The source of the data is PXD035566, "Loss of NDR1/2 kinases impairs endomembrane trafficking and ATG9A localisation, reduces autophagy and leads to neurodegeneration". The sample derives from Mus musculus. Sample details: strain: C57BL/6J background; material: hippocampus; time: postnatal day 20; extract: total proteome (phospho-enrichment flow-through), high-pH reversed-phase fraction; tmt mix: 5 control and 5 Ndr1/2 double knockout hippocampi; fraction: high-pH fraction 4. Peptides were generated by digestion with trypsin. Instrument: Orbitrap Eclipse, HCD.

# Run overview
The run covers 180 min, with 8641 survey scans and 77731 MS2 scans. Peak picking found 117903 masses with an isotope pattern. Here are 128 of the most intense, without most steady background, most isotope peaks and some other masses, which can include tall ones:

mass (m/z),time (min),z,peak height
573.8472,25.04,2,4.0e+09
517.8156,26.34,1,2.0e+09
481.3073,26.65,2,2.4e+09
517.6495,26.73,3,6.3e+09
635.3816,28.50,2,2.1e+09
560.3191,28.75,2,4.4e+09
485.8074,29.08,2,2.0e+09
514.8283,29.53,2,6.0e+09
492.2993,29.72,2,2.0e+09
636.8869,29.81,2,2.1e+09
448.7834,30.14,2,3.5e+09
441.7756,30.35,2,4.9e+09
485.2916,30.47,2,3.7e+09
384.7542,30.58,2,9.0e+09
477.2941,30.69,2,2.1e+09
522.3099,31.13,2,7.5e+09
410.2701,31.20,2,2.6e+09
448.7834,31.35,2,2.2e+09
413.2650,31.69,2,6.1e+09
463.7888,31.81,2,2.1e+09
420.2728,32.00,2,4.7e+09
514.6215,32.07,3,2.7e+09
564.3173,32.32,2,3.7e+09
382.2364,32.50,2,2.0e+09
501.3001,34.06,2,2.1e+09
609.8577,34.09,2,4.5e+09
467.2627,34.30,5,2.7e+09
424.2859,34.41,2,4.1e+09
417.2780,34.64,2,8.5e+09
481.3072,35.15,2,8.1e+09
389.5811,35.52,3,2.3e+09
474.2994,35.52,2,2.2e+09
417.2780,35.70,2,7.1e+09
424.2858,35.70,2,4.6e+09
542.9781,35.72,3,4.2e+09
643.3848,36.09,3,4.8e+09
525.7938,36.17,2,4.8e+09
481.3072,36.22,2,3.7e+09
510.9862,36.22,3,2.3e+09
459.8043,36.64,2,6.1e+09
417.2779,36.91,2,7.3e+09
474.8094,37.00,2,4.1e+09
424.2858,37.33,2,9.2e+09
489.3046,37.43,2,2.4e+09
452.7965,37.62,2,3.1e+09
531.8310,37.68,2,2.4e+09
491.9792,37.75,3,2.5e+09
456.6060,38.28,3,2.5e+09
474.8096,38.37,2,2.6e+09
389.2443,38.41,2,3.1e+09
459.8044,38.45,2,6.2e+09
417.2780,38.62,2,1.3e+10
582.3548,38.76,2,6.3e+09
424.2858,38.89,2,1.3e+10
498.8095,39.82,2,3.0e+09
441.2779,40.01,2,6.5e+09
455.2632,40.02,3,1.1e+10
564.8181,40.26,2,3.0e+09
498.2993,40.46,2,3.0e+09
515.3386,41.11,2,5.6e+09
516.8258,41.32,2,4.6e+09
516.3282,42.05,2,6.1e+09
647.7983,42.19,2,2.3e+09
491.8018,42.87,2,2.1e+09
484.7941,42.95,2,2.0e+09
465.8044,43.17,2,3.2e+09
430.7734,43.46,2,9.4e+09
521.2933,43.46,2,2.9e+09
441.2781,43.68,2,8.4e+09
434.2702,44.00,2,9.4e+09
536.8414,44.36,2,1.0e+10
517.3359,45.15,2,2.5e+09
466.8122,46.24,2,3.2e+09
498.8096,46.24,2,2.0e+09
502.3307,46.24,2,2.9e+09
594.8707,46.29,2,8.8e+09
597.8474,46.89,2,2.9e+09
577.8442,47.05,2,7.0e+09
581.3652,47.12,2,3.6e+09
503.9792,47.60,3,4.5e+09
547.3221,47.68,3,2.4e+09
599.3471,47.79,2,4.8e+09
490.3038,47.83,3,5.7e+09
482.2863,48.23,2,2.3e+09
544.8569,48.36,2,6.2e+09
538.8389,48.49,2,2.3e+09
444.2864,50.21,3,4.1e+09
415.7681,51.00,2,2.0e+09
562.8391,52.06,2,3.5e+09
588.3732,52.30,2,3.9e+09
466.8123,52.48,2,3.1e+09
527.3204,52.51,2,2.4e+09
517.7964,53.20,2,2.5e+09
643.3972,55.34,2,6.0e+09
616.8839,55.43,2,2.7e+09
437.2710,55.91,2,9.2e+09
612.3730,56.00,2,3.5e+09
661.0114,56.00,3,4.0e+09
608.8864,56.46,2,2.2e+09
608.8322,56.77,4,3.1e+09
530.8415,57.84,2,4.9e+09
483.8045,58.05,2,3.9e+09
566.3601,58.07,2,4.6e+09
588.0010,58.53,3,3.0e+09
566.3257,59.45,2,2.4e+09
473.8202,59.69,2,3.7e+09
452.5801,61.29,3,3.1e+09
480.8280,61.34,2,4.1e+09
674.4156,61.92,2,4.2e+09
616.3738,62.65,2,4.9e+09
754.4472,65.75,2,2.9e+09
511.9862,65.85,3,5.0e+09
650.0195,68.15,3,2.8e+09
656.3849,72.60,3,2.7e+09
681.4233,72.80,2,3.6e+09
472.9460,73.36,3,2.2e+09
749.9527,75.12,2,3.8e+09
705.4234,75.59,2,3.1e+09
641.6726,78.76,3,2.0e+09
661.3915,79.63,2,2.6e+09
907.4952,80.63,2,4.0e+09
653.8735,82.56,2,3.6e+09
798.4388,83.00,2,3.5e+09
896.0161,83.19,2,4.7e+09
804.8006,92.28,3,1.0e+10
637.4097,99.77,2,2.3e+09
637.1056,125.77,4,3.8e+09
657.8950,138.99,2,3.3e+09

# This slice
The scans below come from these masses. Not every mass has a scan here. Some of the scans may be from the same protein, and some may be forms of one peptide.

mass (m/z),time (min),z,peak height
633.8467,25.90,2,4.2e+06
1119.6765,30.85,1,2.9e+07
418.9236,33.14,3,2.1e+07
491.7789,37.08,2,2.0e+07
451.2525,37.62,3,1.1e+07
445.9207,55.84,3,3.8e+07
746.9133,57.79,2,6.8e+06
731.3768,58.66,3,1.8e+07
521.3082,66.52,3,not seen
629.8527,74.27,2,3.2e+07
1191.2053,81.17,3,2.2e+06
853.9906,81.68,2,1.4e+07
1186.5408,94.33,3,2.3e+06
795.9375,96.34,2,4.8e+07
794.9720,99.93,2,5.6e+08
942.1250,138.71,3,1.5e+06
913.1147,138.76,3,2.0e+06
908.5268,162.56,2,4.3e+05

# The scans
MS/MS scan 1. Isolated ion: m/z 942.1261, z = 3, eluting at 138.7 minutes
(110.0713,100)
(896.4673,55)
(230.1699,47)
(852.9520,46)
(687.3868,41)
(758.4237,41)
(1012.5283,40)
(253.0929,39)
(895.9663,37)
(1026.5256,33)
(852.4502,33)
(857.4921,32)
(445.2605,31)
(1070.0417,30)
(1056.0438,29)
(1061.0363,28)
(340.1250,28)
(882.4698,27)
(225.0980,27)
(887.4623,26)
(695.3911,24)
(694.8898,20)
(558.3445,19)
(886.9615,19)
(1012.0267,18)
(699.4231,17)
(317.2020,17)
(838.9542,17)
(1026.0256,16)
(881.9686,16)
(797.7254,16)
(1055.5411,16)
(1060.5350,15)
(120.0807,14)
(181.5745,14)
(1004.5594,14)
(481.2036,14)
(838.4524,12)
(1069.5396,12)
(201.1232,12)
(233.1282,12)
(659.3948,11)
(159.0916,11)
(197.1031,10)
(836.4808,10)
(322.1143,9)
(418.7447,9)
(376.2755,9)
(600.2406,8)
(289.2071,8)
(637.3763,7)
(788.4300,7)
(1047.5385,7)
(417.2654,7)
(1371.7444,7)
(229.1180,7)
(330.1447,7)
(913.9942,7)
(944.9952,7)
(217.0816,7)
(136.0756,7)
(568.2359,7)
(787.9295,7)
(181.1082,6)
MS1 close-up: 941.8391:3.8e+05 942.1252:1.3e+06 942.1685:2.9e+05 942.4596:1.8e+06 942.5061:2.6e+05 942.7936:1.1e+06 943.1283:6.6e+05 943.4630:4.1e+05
Fragment annotation:
m/z 317.20: b1 +[TMT6plex]-S
m/z 445.26: b2 +Q
m/z 558.34: b3 +L
m/z 687.39: b4 +E
m/z 758.42: b5 +A
m/z 857.49: b6 +V
m/z 1004.56: b7 +F
m/z 637.38: b9^2 +LR
m/z 694.89: b10^2 +D
m/z 787.93: b11^2 +W
m/z 852.45: b12^2 +E
m/z 895.97: b13^2 +S
m/z 1026.03: b15^2 +PY
m/z 1069.54: b16^2 +S
m/z 1371.74: b10-17
m/z 886.96: b13-18^2
m/z 1060.54: b16-18^2
m/z 1061.04: b16-17^2
m/z 289.21: a1
m/z 417.27: a2
m/z 659.39: a4
m/z 197.10: internal-SH-28
m/z 201.12: internal-DL-28
m/z 217.08: internal-ES
m/z 225.10: internal-SH
m/z 229.12: internal-DL
m/z 253.09: internal-HD
m/z 322.11: internal-SHD-18
m/z 340.13: internal-SHD
m/z 481.20: internal-HDLD
m/z 600.24: internal-PYSHD
m/z 110.07: imm(H)
m/z 120.08: imm(F)
m/z 136.08: imm(Y)
m/z 159.09: imm(W)
m/z 230.17: whole tag
m/z 695.39: b10^2 iso1
m/z 788.43: b11^2 iso1
m/z 852.95: b12^2 iso1
m/z 887.46: b13-18^2 iso1
m/z 896.47: b13^2 iso1
m/z 1026.53: b15^2 iso1
Proposed peptides:
1. [TMT6plex]-SQLEAVFLRDWESPYSHDLDTS [0.99]
Protein: 5'-3' exonuclease PLD3 (Pld3, O35405)

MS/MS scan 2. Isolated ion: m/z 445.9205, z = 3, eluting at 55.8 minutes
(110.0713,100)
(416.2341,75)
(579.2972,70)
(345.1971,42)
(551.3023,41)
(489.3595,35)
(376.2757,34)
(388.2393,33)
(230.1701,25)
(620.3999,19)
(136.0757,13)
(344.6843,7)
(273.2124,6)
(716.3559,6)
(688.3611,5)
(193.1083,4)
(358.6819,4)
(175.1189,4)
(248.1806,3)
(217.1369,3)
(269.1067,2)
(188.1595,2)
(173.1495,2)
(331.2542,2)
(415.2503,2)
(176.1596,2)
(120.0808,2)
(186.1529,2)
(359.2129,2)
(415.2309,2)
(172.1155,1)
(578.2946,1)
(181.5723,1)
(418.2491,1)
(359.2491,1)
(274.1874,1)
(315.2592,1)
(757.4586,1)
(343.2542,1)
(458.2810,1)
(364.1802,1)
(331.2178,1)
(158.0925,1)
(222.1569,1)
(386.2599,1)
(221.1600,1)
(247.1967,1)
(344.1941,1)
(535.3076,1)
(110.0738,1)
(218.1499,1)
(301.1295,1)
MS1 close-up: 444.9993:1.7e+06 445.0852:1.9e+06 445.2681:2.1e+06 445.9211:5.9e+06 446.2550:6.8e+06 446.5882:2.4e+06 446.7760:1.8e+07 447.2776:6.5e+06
Fragment annotation:
m/z 376.28: y1 +K[TMT6plex]
m/z 489.36: y2 +L
m/z 620.40: y3 +M
m/z 757.46: y4 +H
m/z 345.20: b1 +[TMT6plex]-D
m/z 416.23: b2 +A
m/z 579.30: b3 +Y
m/z 716.36: b4 +H
m/z 358.68: b4^2
m/z 359.25: y1-17
m/z 388.24: a2
m/z 551.30: a3
m/z 688.36: a4
m/z 269.11: internal-HM
m/z 301.13: internal-YH
m/z 110.07: imm(H)
m/z 136.08: imm(Y)
m/z 230.17: whole tag
Proposed peptides:
1. [TMT6plex]-DAYHMLK[TMT6plex] [0.99]
Protein: ADP-ribosylation factor-binding protein GGA3 (Gga3, Q8BMI3)

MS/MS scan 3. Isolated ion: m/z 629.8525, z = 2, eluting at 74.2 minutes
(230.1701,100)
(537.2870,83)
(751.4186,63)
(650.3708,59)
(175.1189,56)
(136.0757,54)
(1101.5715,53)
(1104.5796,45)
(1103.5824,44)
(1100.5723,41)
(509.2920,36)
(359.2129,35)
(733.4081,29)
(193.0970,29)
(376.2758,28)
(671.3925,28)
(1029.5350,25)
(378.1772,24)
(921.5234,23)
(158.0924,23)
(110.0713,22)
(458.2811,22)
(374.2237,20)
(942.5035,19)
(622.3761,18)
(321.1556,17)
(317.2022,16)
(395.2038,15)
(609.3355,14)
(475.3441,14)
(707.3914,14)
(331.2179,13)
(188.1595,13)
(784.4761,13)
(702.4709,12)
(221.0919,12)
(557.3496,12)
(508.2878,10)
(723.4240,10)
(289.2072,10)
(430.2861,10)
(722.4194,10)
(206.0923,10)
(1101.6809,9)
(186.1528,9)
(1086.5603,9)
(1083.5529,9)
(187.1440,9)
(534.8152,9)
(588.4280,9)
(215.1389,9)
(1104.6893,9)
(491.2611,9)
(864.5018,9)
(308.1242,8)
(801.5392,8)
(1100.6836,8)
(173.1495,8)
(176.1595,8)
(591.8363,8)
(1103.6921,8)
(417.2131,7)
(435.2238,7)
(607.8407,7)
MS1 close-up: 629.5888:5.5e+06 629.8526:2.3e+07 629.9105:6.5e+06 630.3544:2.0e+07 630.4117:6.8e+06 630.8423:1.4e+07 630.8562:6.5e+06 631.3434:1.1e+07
Fragment annotation:
m/z 175.12: y1 +R
m/z 395.20: y3 +GY
m/z 508.29: y4 +I
m/z 609.34: y5 +T
m/z 722.42: y6 +I
m/z 942.50: y8 +GY
m/z 317.20: b1 +[TMT6plex]-S
m/z 374.22: b2 +G
m/z 537.29: b3 +Y
m/z 650.37: b4 +I
m/z 751.42: b5 +T
m/z 864.50: b6 +I
m/z 921.52: b7 +G
m/z 158.09: y1-17
m/z 321.16: y2-17
m/z 378.18: y3-17
m/z 491.26: y4-17
m/z 733.41: b5-18
m/z 289.21: a1
m/z 509.29: a3
m/z 622.38: a4
m/z 723.42: a5
m/z 187.14: internal-IT-28
m/z 193.10: internal-GY-28
m/z 215.14: internal-IT
m/z 221.09: internal-GY
m/z 435.22: internal-GYIT
m/z 136.08: imm(Y)
m/z 230.17: whole tag
Proposed peptides:
1. [TMT6plex]-SGYITIGYR [0.99]
Protein: BTB/POZ domain-containing protein KCTD12 (Kctd12, Q6WVG3)
Looks chimeric with: [TMT6plex]-EVVNIVK[TMT6plex]/2 at m/z 629.91, with y1 376.28, b2 458.28, y2 475.34, b3 557.35, y3 588.43, b4 671.39, y4 702.47, b5 784.48, y5 801.54

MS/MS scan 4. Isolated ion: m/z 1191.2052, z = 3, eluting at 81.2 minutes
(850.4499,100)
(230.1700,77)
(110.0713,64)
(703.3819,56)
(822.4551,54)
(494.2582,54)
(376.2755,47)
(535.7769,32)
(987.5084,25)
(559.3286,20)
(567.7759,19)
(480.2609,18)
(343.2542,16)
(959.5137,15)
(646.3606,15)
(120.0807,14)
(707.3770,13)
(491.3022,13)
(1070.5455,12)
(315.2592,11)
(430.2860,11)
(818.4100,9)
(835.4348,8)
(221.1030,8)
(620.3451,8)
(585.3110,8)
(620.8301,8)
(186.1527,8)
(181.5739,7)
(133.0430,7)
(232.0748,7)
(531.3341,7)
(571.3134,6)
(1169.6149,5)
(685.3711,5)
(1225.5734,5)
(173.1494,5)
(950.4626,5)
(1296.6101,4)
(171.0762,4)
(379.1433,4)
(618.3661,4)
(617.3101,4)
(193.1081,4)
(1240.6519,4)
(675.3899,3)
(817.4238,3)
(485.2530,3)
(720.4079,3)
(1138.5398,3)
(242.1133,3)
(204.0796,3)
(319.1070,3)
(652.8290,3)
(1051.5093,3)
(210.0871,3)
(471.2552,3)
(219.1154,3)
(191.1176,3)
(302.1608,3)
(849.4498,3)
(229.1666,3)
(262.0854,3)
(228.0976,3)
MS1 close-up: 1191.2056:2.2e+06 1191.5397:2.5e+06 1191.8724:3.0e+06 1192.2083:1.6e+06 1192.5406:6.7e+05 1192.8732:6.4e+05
Fragment annotation:
m/z 376.28: y1 +K[TMT6plex]
m/z 491.30: y2 +D
m/z 620.35: y3 +E
m/z 707.38: y4 +S
m/z 835.43: y5 +Q
m/z 950.46: y6 +D
m/z 1051.51: y7 +T
m/z 1138.54: y8 +S
m/z 1225.57: y9 +S
m/z 1296.61: y10 +A
m/z 343.25: b1 +[TMT6plex]-L
m/z 430.29: b2 +S
m/z 559.33: b3 +E
m/z 646.36: b4 +S
m/z 703.38: b5 +G
m/z 850.45: b6 +F
m/z 987.51: b7 +H
m/z 494.26: b7^2
m/z 567.78: b8^2 +M[Oxidation]
m/z 617.31: b9^2 +V
m/z 652.83: b10^2 +A
m/z 302.16: y3-17^2
m/z 817.42: y5-18
m/z 818.41: y5-17
m/z 685.37: b5-18
m/z 485.25: b7-18^2
m/z 1070.55: b8-64
m/z 1169.61: b9-64
m/z 1240.65: b10-64
m/z 315.26: a1
m/z 531.33: a3
m/z 618.37: a4
m/z 675.39: a5
m/z 822.46: a6
m/z 959.51: a7
m/z 204.08: internal-AC[Carbamidomethyl]-28
m/z 232.07: internal-AC[Carbamidomethyl]
m/z 262.09: internal-TC[Carbamidomethyl]
m/z 319.11: internal-AC[Carbamidomethyl]S
m/z 379.14: internal-C[Carbamidomethyl]AF
m/z 110.07: imm(H)
m/z 120.08: imm(F)
m/z 133.04: imm(C(cam))
m/z 230.17: whole tag
Proposed peptides:
1. [TMT6plex]-LSESGFHM[Oxidation]VAC[Carbamidomethyl]SSTGTC[Carbamidomethyl]AFASSTDQSEDK[TMT6plex] [0.99]
Protein: BTB/POZ domain-containing protein KCTD12 (Kctd12, Q6WVG3)

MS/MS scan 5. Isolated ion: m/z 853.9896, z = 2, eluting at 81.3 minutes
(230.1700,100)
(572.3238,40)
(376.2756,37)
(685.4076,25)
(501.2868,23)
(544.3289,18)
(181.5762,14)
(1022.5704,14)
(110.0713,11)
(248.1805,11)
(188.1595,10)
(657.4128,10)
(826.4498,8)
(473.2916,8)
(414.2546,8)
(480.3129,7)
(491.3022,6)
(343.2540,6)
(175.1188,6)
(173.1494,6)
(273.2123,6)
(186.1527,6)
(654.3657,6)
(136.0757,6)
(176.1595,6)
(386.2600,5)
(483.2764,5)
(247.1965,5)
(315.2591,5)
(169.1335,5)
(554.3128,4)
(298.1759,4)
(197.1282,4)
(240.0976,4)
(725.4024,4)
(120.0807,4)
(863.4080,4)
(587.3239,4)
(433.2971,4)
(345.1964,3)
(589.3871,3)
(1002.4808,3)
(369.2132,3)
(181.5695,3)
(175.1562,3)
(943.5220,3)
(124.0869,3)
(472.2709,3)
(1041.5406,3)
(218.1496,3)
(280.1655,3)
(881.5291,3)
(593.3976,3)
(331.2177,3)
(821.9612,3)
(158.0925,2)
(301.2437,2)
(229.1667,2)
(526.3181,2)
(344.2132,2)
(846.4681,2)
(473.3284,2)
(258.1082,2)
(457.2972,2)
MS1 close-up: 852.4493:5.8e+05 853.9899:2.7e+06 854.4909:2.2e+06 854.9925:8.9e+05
Fragment annotation:
m/z 376.28: y1 +K[TMT6plex]
m/z 491.30: y2 +D
m/z 654.37: y3 +Y
m/z 725.40: y4 +A
m/z 826.45: y5 +T
m/z 1022.57: y7 +PV
m/z 414.25: b2 +[TMT6plex]-PS
m/z 501.29: b3 +S
m/z 572.32: b4 +A
m/z 685.41: b5 +L
m/z 881.53: b7 +PV
m/z 483.28: b3-18
m/z 554.31: b4-18
m/z 386.26: a2
m/z 473.29: a3
m/z 544.33: a4
m/z 657.41: a5
m/z 280.17: internal-PVT-18
m/z 298.18: internal-PVT
m/z 369.21: internal-SALP
m/z 136.08: imm(Y)
m/z 230.17: whole tag
Proposed peptides:
1. [TMT6plex]-PSSALPVTAYDK[TMT6plex] [0.99]
Protein: ADP-ribosylation factor-binding protein GGA3 (Gga3, Q8BMI3)

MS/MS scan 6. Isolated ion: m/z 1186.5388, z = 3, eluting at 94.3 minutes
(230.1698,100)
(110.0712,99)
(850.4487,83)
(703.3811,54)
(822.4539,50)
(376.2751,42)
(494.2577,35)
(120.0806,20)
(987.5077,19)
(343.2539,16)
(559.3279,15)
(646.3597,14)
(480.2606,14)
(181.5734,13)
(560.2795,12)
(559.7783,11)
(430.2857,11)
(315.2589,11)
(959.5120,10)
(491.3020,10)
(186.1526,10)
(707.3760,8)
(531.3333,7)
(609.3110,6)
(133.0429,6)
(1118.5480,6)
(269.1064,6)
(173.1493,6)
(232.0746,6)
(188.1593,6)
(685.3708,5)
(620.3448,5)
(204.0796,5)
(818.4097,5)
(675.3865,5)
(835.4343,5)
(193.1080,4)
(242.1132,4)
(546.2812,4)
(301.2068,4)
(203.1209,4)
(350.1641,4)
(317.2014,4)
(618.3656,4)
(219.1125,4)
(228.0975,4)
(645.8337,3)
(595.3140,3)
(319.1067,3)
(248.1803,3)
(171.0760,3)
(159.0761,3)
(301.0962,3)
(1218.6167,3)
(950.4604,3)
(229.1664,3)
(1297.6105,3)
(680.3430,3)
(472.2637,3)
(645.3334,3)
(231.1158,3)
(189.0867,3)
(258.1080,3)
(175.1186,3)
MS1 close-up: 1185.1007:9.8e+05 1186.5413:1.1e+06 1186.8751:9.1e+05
Fragment annotation:
m/z 376.28: y1 +K[TMT6plex]
m/z 491.30: y2 +D
m/z 620.34: y3 +E
m/z 707.38: y4 +S
m/z 835.43: y5 +Q
m/z 950.46: y6 +D
m/z 343.25: b1 +[TMT6plex]-L
m/z 430.29: b2 +S
m/z 559.33: b3 +E
m/z 646.36: b4 +S
m/z 703.38: b5 +G
m/z 850.45: b6 +F
m/z 987.51: b7 +H
m/z 494.26: b7^2
m/z 1118.55: b8 +M
m/z 559.78: b8^2
m/z 609.31: b9^2 +V
m/z 818.41: y5-17
m/z 685.37: b5-18
m/z 315.26: a1
m/z 531.33: a3
m/z 618.37: a4
m/z 675.39: a5
m/z 822.45: a6
m/z 959.51: a7
m/z 159.08: internal-TG
m/z 171.08: internal-ST-18
m/z 189.09: internal-ST
m/z 203.12: internal-MV-28
m/z 204.08: internal-AC[Carbamidomethyl]-28
m/z 219.11: internal-AF
m/z 231.12: internal-MV
m/z 232.07: internal-AC[Carbamidomethyl]
m/z 269.11: internal-HM
m/z 301.10: internal-AC[Carbamidomethyl]S-18
m/z 319.11: internal-AC[Carbamidomethyl]S
m/z 110.07: imm(H)
m/z 120.08: imm(F)
m/z 133.04: imm(C(cam))
m/z 230.17: whole tag
m/z 560.28: b8^2 iso1
Proposed peptides:
1. [TMT6plex]-LSESGFHMVAC[Carbamidomethyl]SSTGTC[Carbamidomethyl]AFASSTDQSEDK[TMT6plex] selected as M+2 [0.99]
Protein: BTB/POZ domain-containing protein KCTD12 (Kctd12, Q6WVG3)

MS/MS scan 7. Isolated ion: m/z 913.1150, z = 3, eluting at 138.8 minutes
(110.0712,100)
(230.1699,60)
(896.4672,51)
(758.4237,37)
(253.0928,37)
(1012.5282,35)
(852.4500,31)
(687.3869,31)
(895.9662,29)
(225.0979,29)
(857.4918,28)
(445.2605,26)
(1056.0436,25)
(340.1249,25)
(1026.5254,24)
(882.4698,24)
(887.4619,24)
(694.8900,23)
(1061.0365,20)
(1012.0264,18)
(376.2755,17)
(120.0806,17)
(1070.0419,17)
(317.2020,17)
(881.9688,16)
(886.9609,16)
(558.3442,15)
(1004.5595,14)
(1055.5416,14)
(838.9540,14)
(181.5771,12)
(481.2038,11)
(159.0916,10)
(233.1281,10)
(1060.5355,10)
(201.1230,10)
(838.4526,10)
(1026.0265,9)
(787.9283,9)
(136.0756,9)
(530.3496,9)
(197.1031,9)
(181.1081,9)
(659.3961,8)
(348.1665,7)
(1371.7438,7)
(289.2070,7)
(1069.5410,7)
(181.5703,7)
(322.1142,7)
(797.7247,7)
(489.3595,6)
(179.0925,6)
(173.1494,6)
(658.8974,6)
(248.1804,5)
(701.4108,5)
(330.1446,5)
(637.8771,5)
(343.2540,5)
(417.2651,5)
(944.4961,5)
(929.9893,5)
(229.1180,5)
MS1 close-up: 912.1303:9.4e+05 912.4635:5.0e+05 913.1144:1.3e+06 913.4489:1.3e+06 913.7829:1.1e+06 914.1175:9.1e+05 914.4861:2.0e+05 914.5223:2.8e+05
Compared with scan 1, the neutral mass is about 87.03 Da lighter. Shared peaks include that scan's b6, b7, b10^2, b11^2, b12^2, b13^2, b15^2 and b16^2.
Fragment annotation:
m/z 317.20: b1 +[TMT6plex]-S
m/z 445.26: b2 +Q
m/z 558.34: b3 +L
m/z 687.39: b4 +E
m/z 758.42: b5 +A
m/z 857.49: b6 +V
m/z 1004.56: b7 +F
m/z 694.89: b10^2 +LRD
m/z 787.93: b11^2 +W
m/z 852.45: b12^2 +E
m/z 895.97: b13^2 +S
m/z 944.50: b14^2 +P
m/z 1026.03: b15^2 +Y
m/z 1069.54: b16^2 +S
m/z 1371.74: b10-17
m/z 886.96: b13-18^2
m/z 1060.54: b16-18^2
m/z 1061.04: b16-17^2
m/z 289.21: a1
m/z 417.27: a2
m/z 530.35: a3
m/z 659.40: a4
m/z 197.10: internal-SH-28
m/z 201.12: internal-DL-28
m/z 225.10: internal-SH
m/z 229.12: internal-DL
m/z 253.09: internal-HD
m/z 322.11: internal-SHD-18
m/z 340.12: internal-SHD
m/z 481.20: internal-HDLD
m/z 110.07: imm(H)
m/z 120.08: imm(F)
m/z 136.08: imm(Y)
m/z 159.09: imm(W)
m/z 230.17: whole tag
m/z 887.46: b13-18^2 iso1
m/z 896.47: b13^2 iso1
m/z 1070.04: b16^2 iso1
Proposed peptides:
1. [TMT6plex]-SQLEAVFLRDWESPYSHDLDT [0.99]
Protein: 5'-3' exonuclease PLD3 (Pld3, O35405)

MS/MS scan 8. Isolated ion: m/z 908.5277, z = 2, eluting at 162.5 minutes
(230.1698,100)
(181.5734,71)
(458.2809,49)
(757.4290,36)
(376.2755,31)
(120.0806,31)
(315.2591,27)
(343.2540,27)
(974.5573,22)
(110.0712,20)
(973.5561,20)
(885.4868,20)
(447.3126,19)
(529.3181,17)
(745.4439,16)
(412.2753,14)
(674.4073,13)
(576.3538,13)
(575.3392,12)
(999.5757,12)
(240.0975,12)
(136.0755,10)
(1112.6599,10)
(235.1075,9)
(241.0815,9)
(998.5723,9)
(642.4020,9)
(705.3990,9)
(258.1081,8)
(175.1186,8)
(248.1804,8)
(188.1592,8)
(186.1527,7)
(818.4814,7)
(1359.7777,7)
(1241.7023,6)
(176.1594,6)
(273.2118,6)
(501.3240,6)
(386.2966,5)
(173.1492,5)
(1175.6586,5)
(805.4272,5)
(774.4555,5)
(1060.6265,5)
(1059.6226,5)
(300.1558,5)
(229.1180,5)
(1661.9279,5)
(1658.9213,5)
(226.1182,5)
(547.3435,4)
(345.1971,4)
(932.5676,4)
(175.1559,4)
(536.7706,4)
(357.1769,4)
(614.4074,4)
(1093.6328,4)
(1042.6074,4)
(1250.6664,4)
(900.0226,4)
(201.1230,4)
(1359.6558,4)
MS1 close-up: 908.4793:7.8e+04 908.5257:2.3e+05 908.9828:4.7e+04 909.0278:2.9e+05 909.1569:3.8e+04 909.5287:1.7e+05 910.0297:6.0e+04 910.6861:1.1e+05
Fragment annotation:
m/z 376.28: y1 +K[TMT6plex]
m/z 447.31: y2 +A
m/z 576.35: y3 +E
m/z 705.40: y4 +E
m/z 818.48: y5 +L
m/z 1059.62: y7 +QL
m/z 343.25: b1 +[TMT6plex]-L
m/z 458.28: b2 +D
m/z 529.32: b3 +A
m/z 642.40: b4 +L
m/z 757.43: b5 +D
m/z 885.49: b6 +Q
m/z 998.57: b7 +L
m/z 315.26: a1
m/z 501.32: a3
m/z 614.41: a4
m/z 300.16: internal-DAL
m/z 357.18: internal-LDQ
m/z 230.17: whole tag
m/z 1060.63: y7 iso1
Proposed peptides:
1. [TMT6plex]-LDALDQLLEEAK[TMT6plex] [0.99]
Protein: ADP-ribosylation factor-binding protein GGA3 (Gga3, Q8BMI3)

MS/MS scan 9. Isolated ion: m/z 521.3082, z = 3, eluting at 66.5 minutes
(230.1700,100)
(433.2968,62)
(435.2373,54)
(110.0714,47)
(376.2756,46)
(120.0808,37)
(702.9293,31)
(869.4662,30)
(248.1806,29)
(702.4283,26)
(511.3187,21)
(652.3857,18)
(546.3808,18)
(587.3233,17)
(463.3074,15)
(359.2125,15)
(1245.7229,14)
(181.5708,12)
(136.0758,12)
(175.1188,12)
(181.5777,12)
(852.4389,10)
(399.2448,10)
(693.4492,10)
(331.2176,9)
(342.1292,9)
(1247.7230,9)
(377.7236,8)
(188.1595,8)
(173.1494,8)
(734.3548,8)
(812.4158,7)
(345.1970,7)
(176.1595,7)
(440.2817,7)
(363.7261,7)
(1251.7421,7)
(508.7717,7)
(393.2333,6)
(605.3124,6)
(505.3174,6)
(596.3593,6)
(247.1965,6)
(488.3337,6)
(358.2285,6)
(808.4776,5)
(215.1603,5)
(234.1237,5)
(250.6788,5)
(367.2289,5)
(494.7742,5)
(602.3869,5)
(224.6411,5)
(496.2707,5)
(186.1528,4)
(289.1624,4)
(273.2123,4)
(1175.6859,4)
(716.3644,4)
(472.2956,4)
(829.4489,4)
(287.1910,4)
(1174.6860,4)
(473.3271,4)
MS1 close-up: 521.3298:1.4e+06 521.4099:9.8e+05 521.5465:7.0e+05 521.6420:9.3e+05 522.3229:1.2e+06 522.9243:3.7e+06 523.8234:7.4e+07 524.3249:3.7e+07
Fragment annotation:
m/z 376.28: y1 +K[TMT6plex]
m/z 433.30: y2 +G
m/z 546.38: y3 +L
m/z 693.45: y4 +F
m/z 808.48: y5 +D
m/z 377.72: b5^2
m/z 869.47: b6 +D
m/z 435.24: b6^2
m/z 508.77: b7^2 +F
m/z 440.28: b2-17
m/z 511.32: b3-17
m/z 852.44: b6-17
m/z 342.13: internal-PED
m/z 120.08: imm(F)
m/z 230.17: whole tag
Proposed peptides:
1. [TMT6plex]-RAAPEDFLGK[TMT6plex] [0.99]
Protein: THO complex subunit 1 (Thoc1, Q8R3N6)

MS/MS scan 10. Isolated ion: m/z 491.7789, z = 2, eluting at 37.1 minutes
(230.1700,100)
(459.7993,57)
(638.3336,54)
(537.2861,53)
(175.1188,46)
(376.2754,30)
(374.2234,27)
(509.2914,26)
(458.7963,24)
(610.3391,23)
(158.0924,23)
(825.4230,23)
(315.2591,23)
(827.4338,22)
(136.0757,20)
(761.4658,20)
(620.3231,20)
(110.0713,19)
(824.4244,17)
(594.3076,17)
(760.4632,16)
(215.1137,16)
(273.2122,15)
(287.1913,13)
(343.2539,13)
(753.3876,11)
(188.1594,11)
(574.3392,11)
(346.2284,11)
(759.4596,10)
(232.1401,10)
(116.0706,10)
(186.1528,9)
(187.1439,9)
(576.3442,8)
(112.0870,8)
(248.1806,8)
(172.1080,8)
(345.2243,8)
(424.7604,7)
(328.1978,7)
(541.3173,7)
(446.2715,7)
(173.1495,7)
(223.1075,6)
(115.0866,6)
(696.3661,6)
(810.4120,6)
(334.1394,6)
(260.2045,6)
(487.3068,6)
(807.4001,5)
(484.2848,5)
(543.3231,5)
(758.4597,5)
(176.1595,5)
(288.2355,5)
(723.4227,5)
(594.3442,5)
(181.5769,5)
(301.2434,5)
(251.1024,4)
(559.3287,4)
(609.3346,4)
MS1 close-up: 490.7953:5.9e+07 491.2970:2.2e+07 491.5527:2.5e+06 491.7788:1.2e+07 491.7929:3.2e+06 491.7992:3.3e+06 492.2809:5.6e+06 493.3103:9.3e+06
Fragment annotation:
m/z 175.12: y1 +R
m/z 232.14: y2 +G
m/z 345.22: y3 +I
m/z 446.27: y4 +T
m/z 609.33: y5 +Y
m/z 696.37: y6 +S
m/z 287.19: b1 +[TMT6plex]-G
m/z 374.22: b2 +S
m/z 537.29: b3 +Y
m/z 638.33: b4 +T
m/z 158.09: y1-17
m/z 215.11: y2-17
m/z 328.20: y3-17
m/z 620.32: b4-18
m/z 346.23: a2
m/z 509.29: a3
m/z 610.34: a4
m/z 112.09: imm(R-17)
m/z 136.08: imm(Y)
m/z 230.17: whole tag
Proposed peptides:
1. [TMT6plex]-GSYTIGR [0.95]
Protein: BTB/POZ domain-containing protein KCTD12 (Kctd12, Q6WVG3)

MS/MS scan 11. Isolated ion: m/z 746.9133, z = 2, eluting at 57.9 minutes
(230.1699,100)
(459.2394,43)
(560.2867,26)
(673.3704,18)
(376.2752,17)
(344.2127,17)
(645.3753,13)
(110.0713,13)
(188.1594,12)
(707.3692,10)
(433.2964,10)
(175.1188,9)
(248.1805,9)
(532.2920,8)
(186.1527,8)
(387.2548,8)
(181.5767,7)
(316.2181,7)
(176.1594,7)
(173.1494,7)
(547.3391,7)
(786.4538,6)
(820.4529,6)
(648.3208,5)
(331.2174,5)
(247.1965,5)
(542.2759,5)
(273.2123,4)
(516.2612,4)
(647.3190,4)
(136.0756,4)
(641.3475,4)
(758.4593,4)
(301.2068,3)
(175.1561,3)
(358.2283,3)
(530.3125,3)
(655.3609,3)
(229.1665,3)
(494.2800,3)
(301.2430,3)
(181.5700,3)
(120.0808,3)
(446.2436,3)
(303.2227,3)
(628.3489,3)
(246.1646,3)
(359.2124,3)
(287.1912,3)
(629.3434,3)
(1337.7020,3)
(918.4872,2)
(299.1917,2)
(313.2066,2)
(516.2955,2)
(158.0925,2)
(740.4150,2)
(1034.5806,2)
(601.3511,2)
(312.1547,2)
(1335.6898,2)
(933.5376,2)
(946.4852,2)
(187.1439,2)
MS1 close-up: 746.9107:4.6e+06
Fragment annotation:
m/z 376.28: y1 +K[TMT6plex]
m/z 433.30: y2 +G
m/z 547.34: y3 +N
m/z 707.37: y4 +C[Carbamidomethyl]
m/z 820.45: y5 +L
m/z 933.54: y6 +L
m/z 1034.58: y7 +T
m/z 344.21: b1 +[TMT6plex]-N
m/z 459.24: b2 +D
m/z 560.29: b3 +T
m/z 673.37: b4 +L
m/z 786.45: b5 +L
m/z 946.49: b6 +C[Carbamidomethyl]
m/z 530.31: y3-17
m/z 542.28: b3-18
m/z 655.36: b4-18
m/z 316.22: a1
m/z 532.29: a3
m/z 645.38: a4
m/z 758.46: a5
m/z 918.49: a6
m/z 230.17: whole tag
Proposed peptides:
1. [TMT6plex]-NDTLLC[Carbamidomethyl]NGK[TMT6plex] [0.99]
Protein: Calcium-dependent secretion activator 2 (Cadps2, Q8BYR5)

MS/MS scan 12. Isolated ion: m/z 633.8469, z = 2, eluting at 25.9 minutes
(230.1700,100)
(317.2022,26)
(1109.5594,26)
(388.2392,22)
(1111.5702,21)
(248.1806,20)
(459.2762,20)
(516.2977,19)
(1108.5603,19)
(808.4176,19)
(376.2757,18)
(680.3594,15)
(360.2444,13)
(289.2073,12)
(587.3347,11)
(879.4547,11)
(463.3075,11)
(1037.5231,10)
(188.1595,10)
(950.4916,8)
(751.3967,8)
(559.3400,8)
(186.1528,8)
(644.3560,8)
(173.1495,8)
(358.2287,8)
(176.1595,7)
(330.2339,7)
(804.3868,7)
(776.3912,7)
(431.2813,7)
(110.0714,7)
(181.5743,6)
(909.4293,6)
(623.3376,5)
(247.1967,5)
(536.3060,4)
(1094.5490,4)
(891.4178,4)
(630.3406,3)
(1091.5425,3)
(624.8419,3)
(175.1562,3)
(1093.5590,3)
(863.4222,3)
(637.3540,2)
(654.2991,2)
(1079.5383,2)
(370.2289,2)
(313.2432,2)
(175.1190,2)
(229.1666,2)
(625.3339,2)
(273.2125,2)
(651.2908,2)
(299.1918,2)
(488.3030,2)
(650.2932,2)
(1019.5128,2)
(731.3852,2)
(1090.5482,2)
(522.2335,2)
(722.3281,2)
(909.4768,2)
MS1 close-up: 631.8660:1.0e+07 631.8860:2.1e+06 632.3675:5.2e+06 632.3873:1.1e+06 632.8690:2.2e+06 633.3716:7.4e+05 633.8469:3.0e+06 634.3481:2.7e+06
Fragment annotation:
m/z 376.28: y1 +K[TMT6plex]
m/z 463.31: y2 +S
m/z 623.34: y3 +C[Carbamidomethyl]
m/z 680.36: y4 +G
m/z 751.40: y5 +A
m/z 808.42: y6 +G
m/z 879.45: y7 +A
m/z 950.49: y8 +A
m/z 317.20: b1 +[TMT6plex]-S
m/z 388.24: b2 +A
m/z 459.28: b3 +A
m/z 516.30: b4 +G
m/z 587.33: b5 +A
m/z 644.36: b6 +G
m/z 804.39: b7 +C[Carbamidomethyl]
m/z 891.42: b8 +S
m/z 370.23: b2-18
m/z 289.21: a1
m/z 360.24: a2
m/z 431.28: a3
m/z 488.30: a4
m/z 559.34: a5
m/z 776.39: a7
m/z 863.42: a8
m/z 624.84: precursor-18^2
m/z 625.33: precursor-17^2
m/z 230.17: whole tag
Proposed peptides:
1. [TMT6plex]-SAAGAGC[Carbamidomethyl]SK[TMT6plex] [0.99]
Protein: rRNA methyltransferase 3, mitochondrial (Mrm3, Q5ND52)

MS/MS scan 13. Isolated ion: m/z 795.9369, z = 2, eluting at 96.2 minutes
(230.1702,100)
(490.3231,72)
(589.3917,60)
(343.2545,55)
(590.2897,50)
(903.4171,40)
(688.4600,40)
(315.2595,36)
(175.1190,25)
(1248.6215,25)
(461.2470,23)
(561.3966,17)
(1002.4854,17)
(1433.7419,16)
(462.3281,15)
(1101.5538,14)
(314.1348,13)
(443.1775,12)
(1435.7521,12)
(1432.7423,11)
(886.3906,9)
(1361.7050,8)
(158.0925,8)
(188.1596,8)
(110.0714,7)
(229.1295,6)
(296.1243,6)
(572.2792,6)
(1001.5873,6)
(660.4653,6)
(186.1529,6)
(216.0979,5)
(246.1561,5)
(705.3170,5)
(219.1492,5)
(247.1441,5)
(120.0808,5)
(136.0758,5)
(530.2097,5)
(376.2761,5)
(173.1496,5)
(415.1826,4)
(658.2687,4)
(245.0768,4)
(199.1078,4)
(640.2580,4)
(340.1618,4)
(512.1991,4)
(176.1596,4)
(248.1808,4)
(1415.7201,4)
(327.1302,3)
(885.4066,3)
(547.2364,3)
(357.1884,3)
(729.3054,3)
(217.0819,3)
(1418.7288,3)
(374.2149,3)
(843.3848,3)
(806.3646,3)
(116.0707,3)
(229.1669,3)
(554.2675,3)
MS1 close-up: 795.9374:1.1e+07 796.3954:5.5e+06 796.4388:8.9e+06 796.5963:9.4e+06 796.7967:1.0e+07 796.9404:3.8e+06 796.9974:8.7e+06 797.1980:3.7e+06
Fragment annotation:
m/z 175.12: y1 +R
m/z 246.16: y2 +A
m/z 374.21: y3 +Q
m/z 461.25: y4 +S
m/z 590.29: y5 +E
m/z 705.32: y6 +D
m/z 806.36: y7 +T
m/z 903.42: y8 +P
m/z 1002.49: y9 +V
m/z 1101.55: y10 +V
m/z 1248.62: y11 +F
m/z 343.25: b1 +[TMT6plex]-L
m/z 490.32: b2 +F
m/z 589.39: b3 +V
m/z 688.46: b4 +V
m/z 1001.59: b7 +PTD
m/z 158.09: y1-17
m/z 229.13: y2-17
m/z 357.19: y3-17
m/z 572.28: y5-18
m/z 885.41: y8-18
m/z 886.39: y8-17
m/z 315.26: a1
m/z 462.33: a2
m/z 561.40: a3
m/z 660.47: a4
m/z 199.11: internal-PT
m/z 216.10: internal-SQ
m/z 217.08: internal-TD
m/z 219.15: internal-FV-28
m/z 245.08: internal-DE
m/z 247.14: internal-FV
m/z 296.12: internal-PTD-18
m/z 314.13: internal-PTD
m/z 443.18: internal-PTDE
m/z 530.21: internal-PTDES
m/z 658.27: internal-PTDESQ
m/z 120.08: imm(F)
m/z 230.17: whole tag
Proposed peptides:
1. [TMT6plex]-LFVVPTDESQAR [0.99]
Protein: 5'-3' exonuclease PLD3 (Pld3, O35405)

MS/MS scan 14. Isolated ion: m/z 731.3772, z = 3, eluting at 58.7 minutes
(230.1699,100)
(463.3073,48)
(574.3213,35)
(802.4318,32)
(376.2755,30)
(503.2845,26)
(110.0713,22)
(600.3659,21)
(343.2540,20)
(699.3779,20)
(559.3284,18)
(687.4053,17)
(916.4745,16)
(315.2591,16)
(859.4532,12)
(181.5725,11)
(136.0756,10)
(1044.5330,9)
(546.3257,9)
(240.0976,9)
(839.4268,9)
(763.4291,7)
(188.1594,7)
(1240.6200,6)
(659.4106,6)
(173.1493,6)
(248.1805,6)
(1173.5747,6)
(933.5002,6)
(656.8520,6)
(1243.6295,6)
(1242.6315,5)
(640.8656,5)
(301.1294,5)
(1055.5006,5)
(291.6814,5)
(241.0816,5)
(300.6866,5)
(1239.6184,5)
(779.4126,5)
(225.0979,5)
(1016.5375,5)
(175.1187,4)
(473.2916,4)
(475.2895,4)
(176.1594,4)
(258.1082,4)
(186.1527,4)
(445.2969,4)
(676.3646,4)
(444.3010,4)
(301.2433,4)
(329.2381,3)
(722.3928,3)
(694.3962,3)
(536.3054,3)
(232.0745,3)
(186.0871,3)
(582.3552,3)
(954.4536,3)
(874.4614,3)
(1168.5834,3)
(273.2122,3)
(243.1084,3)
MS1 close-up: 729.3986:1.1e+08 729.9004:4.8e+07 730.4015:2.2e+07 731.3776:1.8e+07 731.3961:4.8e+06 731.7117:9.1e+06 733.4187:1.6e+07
Fragment annotation:
m/z 376.28: y1 +K[TMT6plex]
m/z 463.31: y2 +S
m/z 600.37: y3 +H
m/z 300.69: y3^2
m/z 763.43: y4 +Y
m/z 343.25: b1 +[TMT6plex]-L
m/z 503.28: b2 +C[Carbamidomethyl]
m/z 574.32: b3 +A
m/z 687.41: b4 +L
m/z 802.43: b5 +D
m/z 859.45: b6 +G
m/z 916.47: b7 +G
m/z 1044.53: b8 +Q
m/z 1173.57: b9 +E
m/z 445.30: y2-18
m/z 582.36: y3-18
m/z 291.68: y3-18^2
m/z 874.46: y5-17
m/z 315.26: a1
m/z 475.29: a2
m/z 546.33: a3
m/z 659.41: a4
m/z 1016.54: a8
m/z 186.09: internal-GQ
m/z 225.10: internal-HS
m/z 232.07: internal-C[Carbamidomethyl]A
m/z 240.10: internal-QE-18
m/z 243.11: internal-GGQ
m/z 258.11: internal-QE
m/z 301.13: internal-YH
m/z 110.07: imm(H)
m/z 136.08: imm(Y)
m/z 230.17: whole tag
Proposed peptides:
1. [TMT6plex]-LC[Carbamidomethyl]ALDGGQEQQYHSK[TMT6plex] [0.99]
Protein: Calcium-dependent secretion activator 2 (Cadps2, Q8BYR5)

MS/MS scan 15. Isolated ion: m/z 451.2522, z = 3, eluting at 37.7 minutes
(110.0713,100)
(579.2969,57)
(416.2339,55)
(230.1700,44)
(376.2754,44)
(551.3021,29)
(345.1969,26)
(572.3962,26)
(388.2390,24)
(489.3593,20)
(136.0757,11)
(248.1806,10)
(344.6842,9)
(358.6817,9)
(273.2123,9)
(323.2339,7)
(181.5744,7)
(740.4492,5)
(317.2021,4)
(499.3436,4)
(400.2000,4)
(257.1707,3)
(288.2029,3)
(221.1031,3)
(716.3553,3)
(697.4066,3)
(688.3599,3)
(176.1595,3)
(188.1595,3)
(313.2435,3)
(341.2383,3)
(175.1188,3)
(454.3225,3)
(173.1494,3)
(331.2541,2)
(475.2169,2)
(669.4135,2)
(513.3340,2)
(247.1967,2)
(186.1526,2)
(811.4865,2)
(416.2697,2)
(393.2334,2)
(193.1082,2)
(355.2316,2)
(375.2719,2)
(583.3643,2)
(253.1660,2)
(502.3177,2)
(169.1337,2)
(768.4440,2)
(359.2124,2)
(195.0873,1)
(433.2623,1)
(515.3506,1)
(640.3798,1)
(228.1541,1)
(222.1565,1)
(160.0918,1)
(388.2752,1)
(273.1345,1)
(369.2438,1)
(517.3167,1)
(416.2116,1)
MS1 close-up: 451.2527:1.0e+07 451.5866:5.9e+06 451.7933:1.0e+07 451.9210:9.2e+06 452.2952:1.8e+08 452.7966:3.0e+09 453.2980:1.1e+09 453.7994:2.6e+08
Relative to scan 2, the neutral mass is about 16.00 Da heavier. Recurring here: that scan's b1, b2, b3, b4, b4^2, y1 and y2.
Fragment annotation:
m/z 376.28: y1 +K[TMT6plex]
m/z 489.36: y2 +L
m/z 345.20: b1 +[TMT6plex]-D
m/z 416.23: b2 +A
m/z 579.30: b3 +Y
m/z 716.36: b4 +H
m/z 358.68: b4^2
m/z 572.40: y3-64
m/z 317.20: a1
m/z 388.24: a2
m/z 551.30: a3
m/z 688.36: a4
m/z 110.07: imm(H)
m/z 136.08: imm(Y)
m/z 230.17: whole tag
Proposed peptides:
1. [TMT6plex]-DAYHM[Oxidation]LK[TMT6plex] [0.98]
Protein: ADP-ribosylation factor-binding protein GGA3 (Gga3, Q8BMI3)

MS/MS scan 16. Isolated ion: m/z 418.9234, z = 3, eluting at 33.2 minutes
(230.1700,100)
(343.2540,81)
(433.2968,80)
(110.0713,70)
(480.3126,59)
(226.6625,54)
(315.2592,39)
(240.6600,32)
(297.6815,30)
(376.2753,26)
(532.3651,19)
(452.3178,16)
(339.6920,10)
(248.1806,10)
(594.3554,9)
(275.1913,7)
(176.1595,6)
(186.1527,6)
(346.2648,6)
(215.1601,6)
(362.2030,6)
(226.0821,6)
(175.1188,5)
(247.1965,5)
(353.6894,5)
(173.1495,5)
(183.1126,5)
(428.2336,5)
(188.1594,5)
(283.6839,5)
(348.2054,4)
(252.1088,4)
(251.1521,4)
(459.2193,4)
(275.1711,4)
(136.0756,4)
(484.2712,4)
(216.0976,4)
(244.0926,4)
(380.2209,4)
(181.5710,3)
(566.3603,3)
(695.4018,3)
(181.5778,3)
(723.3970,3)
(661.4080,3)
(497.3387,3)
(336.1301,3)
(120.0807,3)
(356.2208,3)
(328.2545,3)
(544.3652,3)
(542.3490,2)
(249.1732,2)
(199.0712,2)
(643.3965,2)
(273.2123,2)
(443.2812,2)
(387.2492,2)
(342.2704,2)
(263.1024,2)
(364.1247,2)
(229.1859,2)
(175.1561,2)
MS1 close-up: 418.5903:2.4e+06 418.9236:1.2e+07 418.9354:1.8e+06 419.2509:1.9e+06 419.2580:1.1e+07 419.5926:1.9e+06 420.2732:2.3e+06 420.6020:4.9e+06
Fragment annotation:
m/z 376.28: y1 +K[TMT6plex]
m/z 433.30: y2 +G
m/z 532.37: y3 +V
m/z 661.41: y4 +E
m/z 343.25: b1 +[TMT6plex]-L
m/z 480.31: b2 +H
m/z 240.66: b2^2
m/z 594.36: b3 +N
m/z 297.68: b3^2
m/z 723.40: b4 +E
m/z 362.20: b4^2
m/z 643.40: y4-18
m/z 353.69: b4-17^2
m/z 315.26: a1
m/z 452.32: a2
m/z 566.36: a3
m/z 695.40: a4
m/z 216.10: internal-NE-28
m/z 226.08: internal-NE-18
m/z 244.09: internal-NE
m/z 252.11: internal-HN
m/z 110.07: imm(H)
m/z 230.17: whole tag
Proposed peptides:
1. [TMT6plex]-LHNEVGK[TMT6plex] [0.99]
Protein: ADP-ribosylation factor-binding protein GGA3 (Gga3, Q8BMI3)

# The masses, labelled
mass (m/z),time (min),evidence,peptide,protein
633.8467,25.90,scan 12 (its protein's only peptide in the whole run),[TMT6plex]-SAAGAGC[Carbamidomethyl]SK[TMT6plex],Mrm3 (rests on one peptide)
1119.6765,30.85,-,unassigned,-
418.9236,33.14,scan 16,[TMT6plex]-LHNEVGK[TMT6plex],Gga3
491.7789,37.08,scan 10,[TMT6plex]-GSYTIGR,Kctd12
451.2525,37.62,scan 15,[TMT6plex]-DAYHM[Oxidation]LK[TMT6plex],Gga3
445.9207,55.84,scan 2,[TMT6plex]-DAYHMLK[TMT6plex],Gga3
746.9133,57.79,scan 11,[TMT6plex]-NDTLLC[Carbamidomethyl]NGK[TMT6plex],Cadps2
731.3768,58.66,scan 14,[TMT6plex]-LC[Carbamidomethyl]ALDGGQEQQYHSK[TMT6plex],Cadps2
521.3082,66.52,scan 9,[TMT6plex]-RAAPEDFLGK[TMT6plex],Thoc1
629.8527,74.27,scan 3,[TMT6plex]-SGYITIGYR,Kctd12
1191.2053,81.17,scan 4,[TMT6plex]-LSESGFHM[Oxidation]VAC[Carbamidomethyl]SSTGTC[Carbamidomethyl]AFASSTDQSEDK[TMT6plex],Kctd12
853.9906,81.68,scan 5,[TMT6plex]-PSSALPVTAYDK[TMT6plex],Gga3
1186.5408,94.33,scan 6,[TMT6plex]-LSESGFHMVAC[Carbamidomethyl]SSTGTC[Carbamidomethyl]AFASSTDQSEDK[TMT6plex] selected as M+2,Kctd12
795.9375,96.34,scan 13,[TMT6plex]-LFVVPTDESQAR,Pld3
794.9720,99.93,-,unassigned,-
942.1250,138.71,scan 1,[TMT6plex]-SQLEAVFLRDWESPYSHDLDTS,Pld3
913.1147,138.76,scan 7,[TMT6plex]-SQLEAVFLRDWESPYSHDLDT,Pld3
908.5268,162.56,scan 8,[TMT6plex]-LDALDQLLEEAK[TMT6plex],Gga3

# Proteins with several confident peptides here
- Scans 1, 7 and 13: 3 peptides of 5'-3' exonuclease PLD3 (Pld3, O35405). These scans cover residues 395-406 and 456-477 of its 488 residues.
- Scans 2, 5, 8, 15 and 16: 4 peptides of ADP-ribosylation factor-binding protein GGA3 (Gga3, Q8BMI3). These scans cover residues 80-86, 133-139, 508-519 and 588-599 of its 718 residues.
- Scans 3, 4, 6 and 10: 3 peptides of BTB/POZ domain-containing protein KCTD12 (Kctd12, Q6WVG3). These scans cover residues 209-224 and 286-314 of its 327 residues.
- Scans 11 and 14: 2 peptides of Calcium-dependent secretion activator 2 (Cadps2, Q8BYR5). These scans cover residues 915-923 and 1097-1111 of its 1297 residues.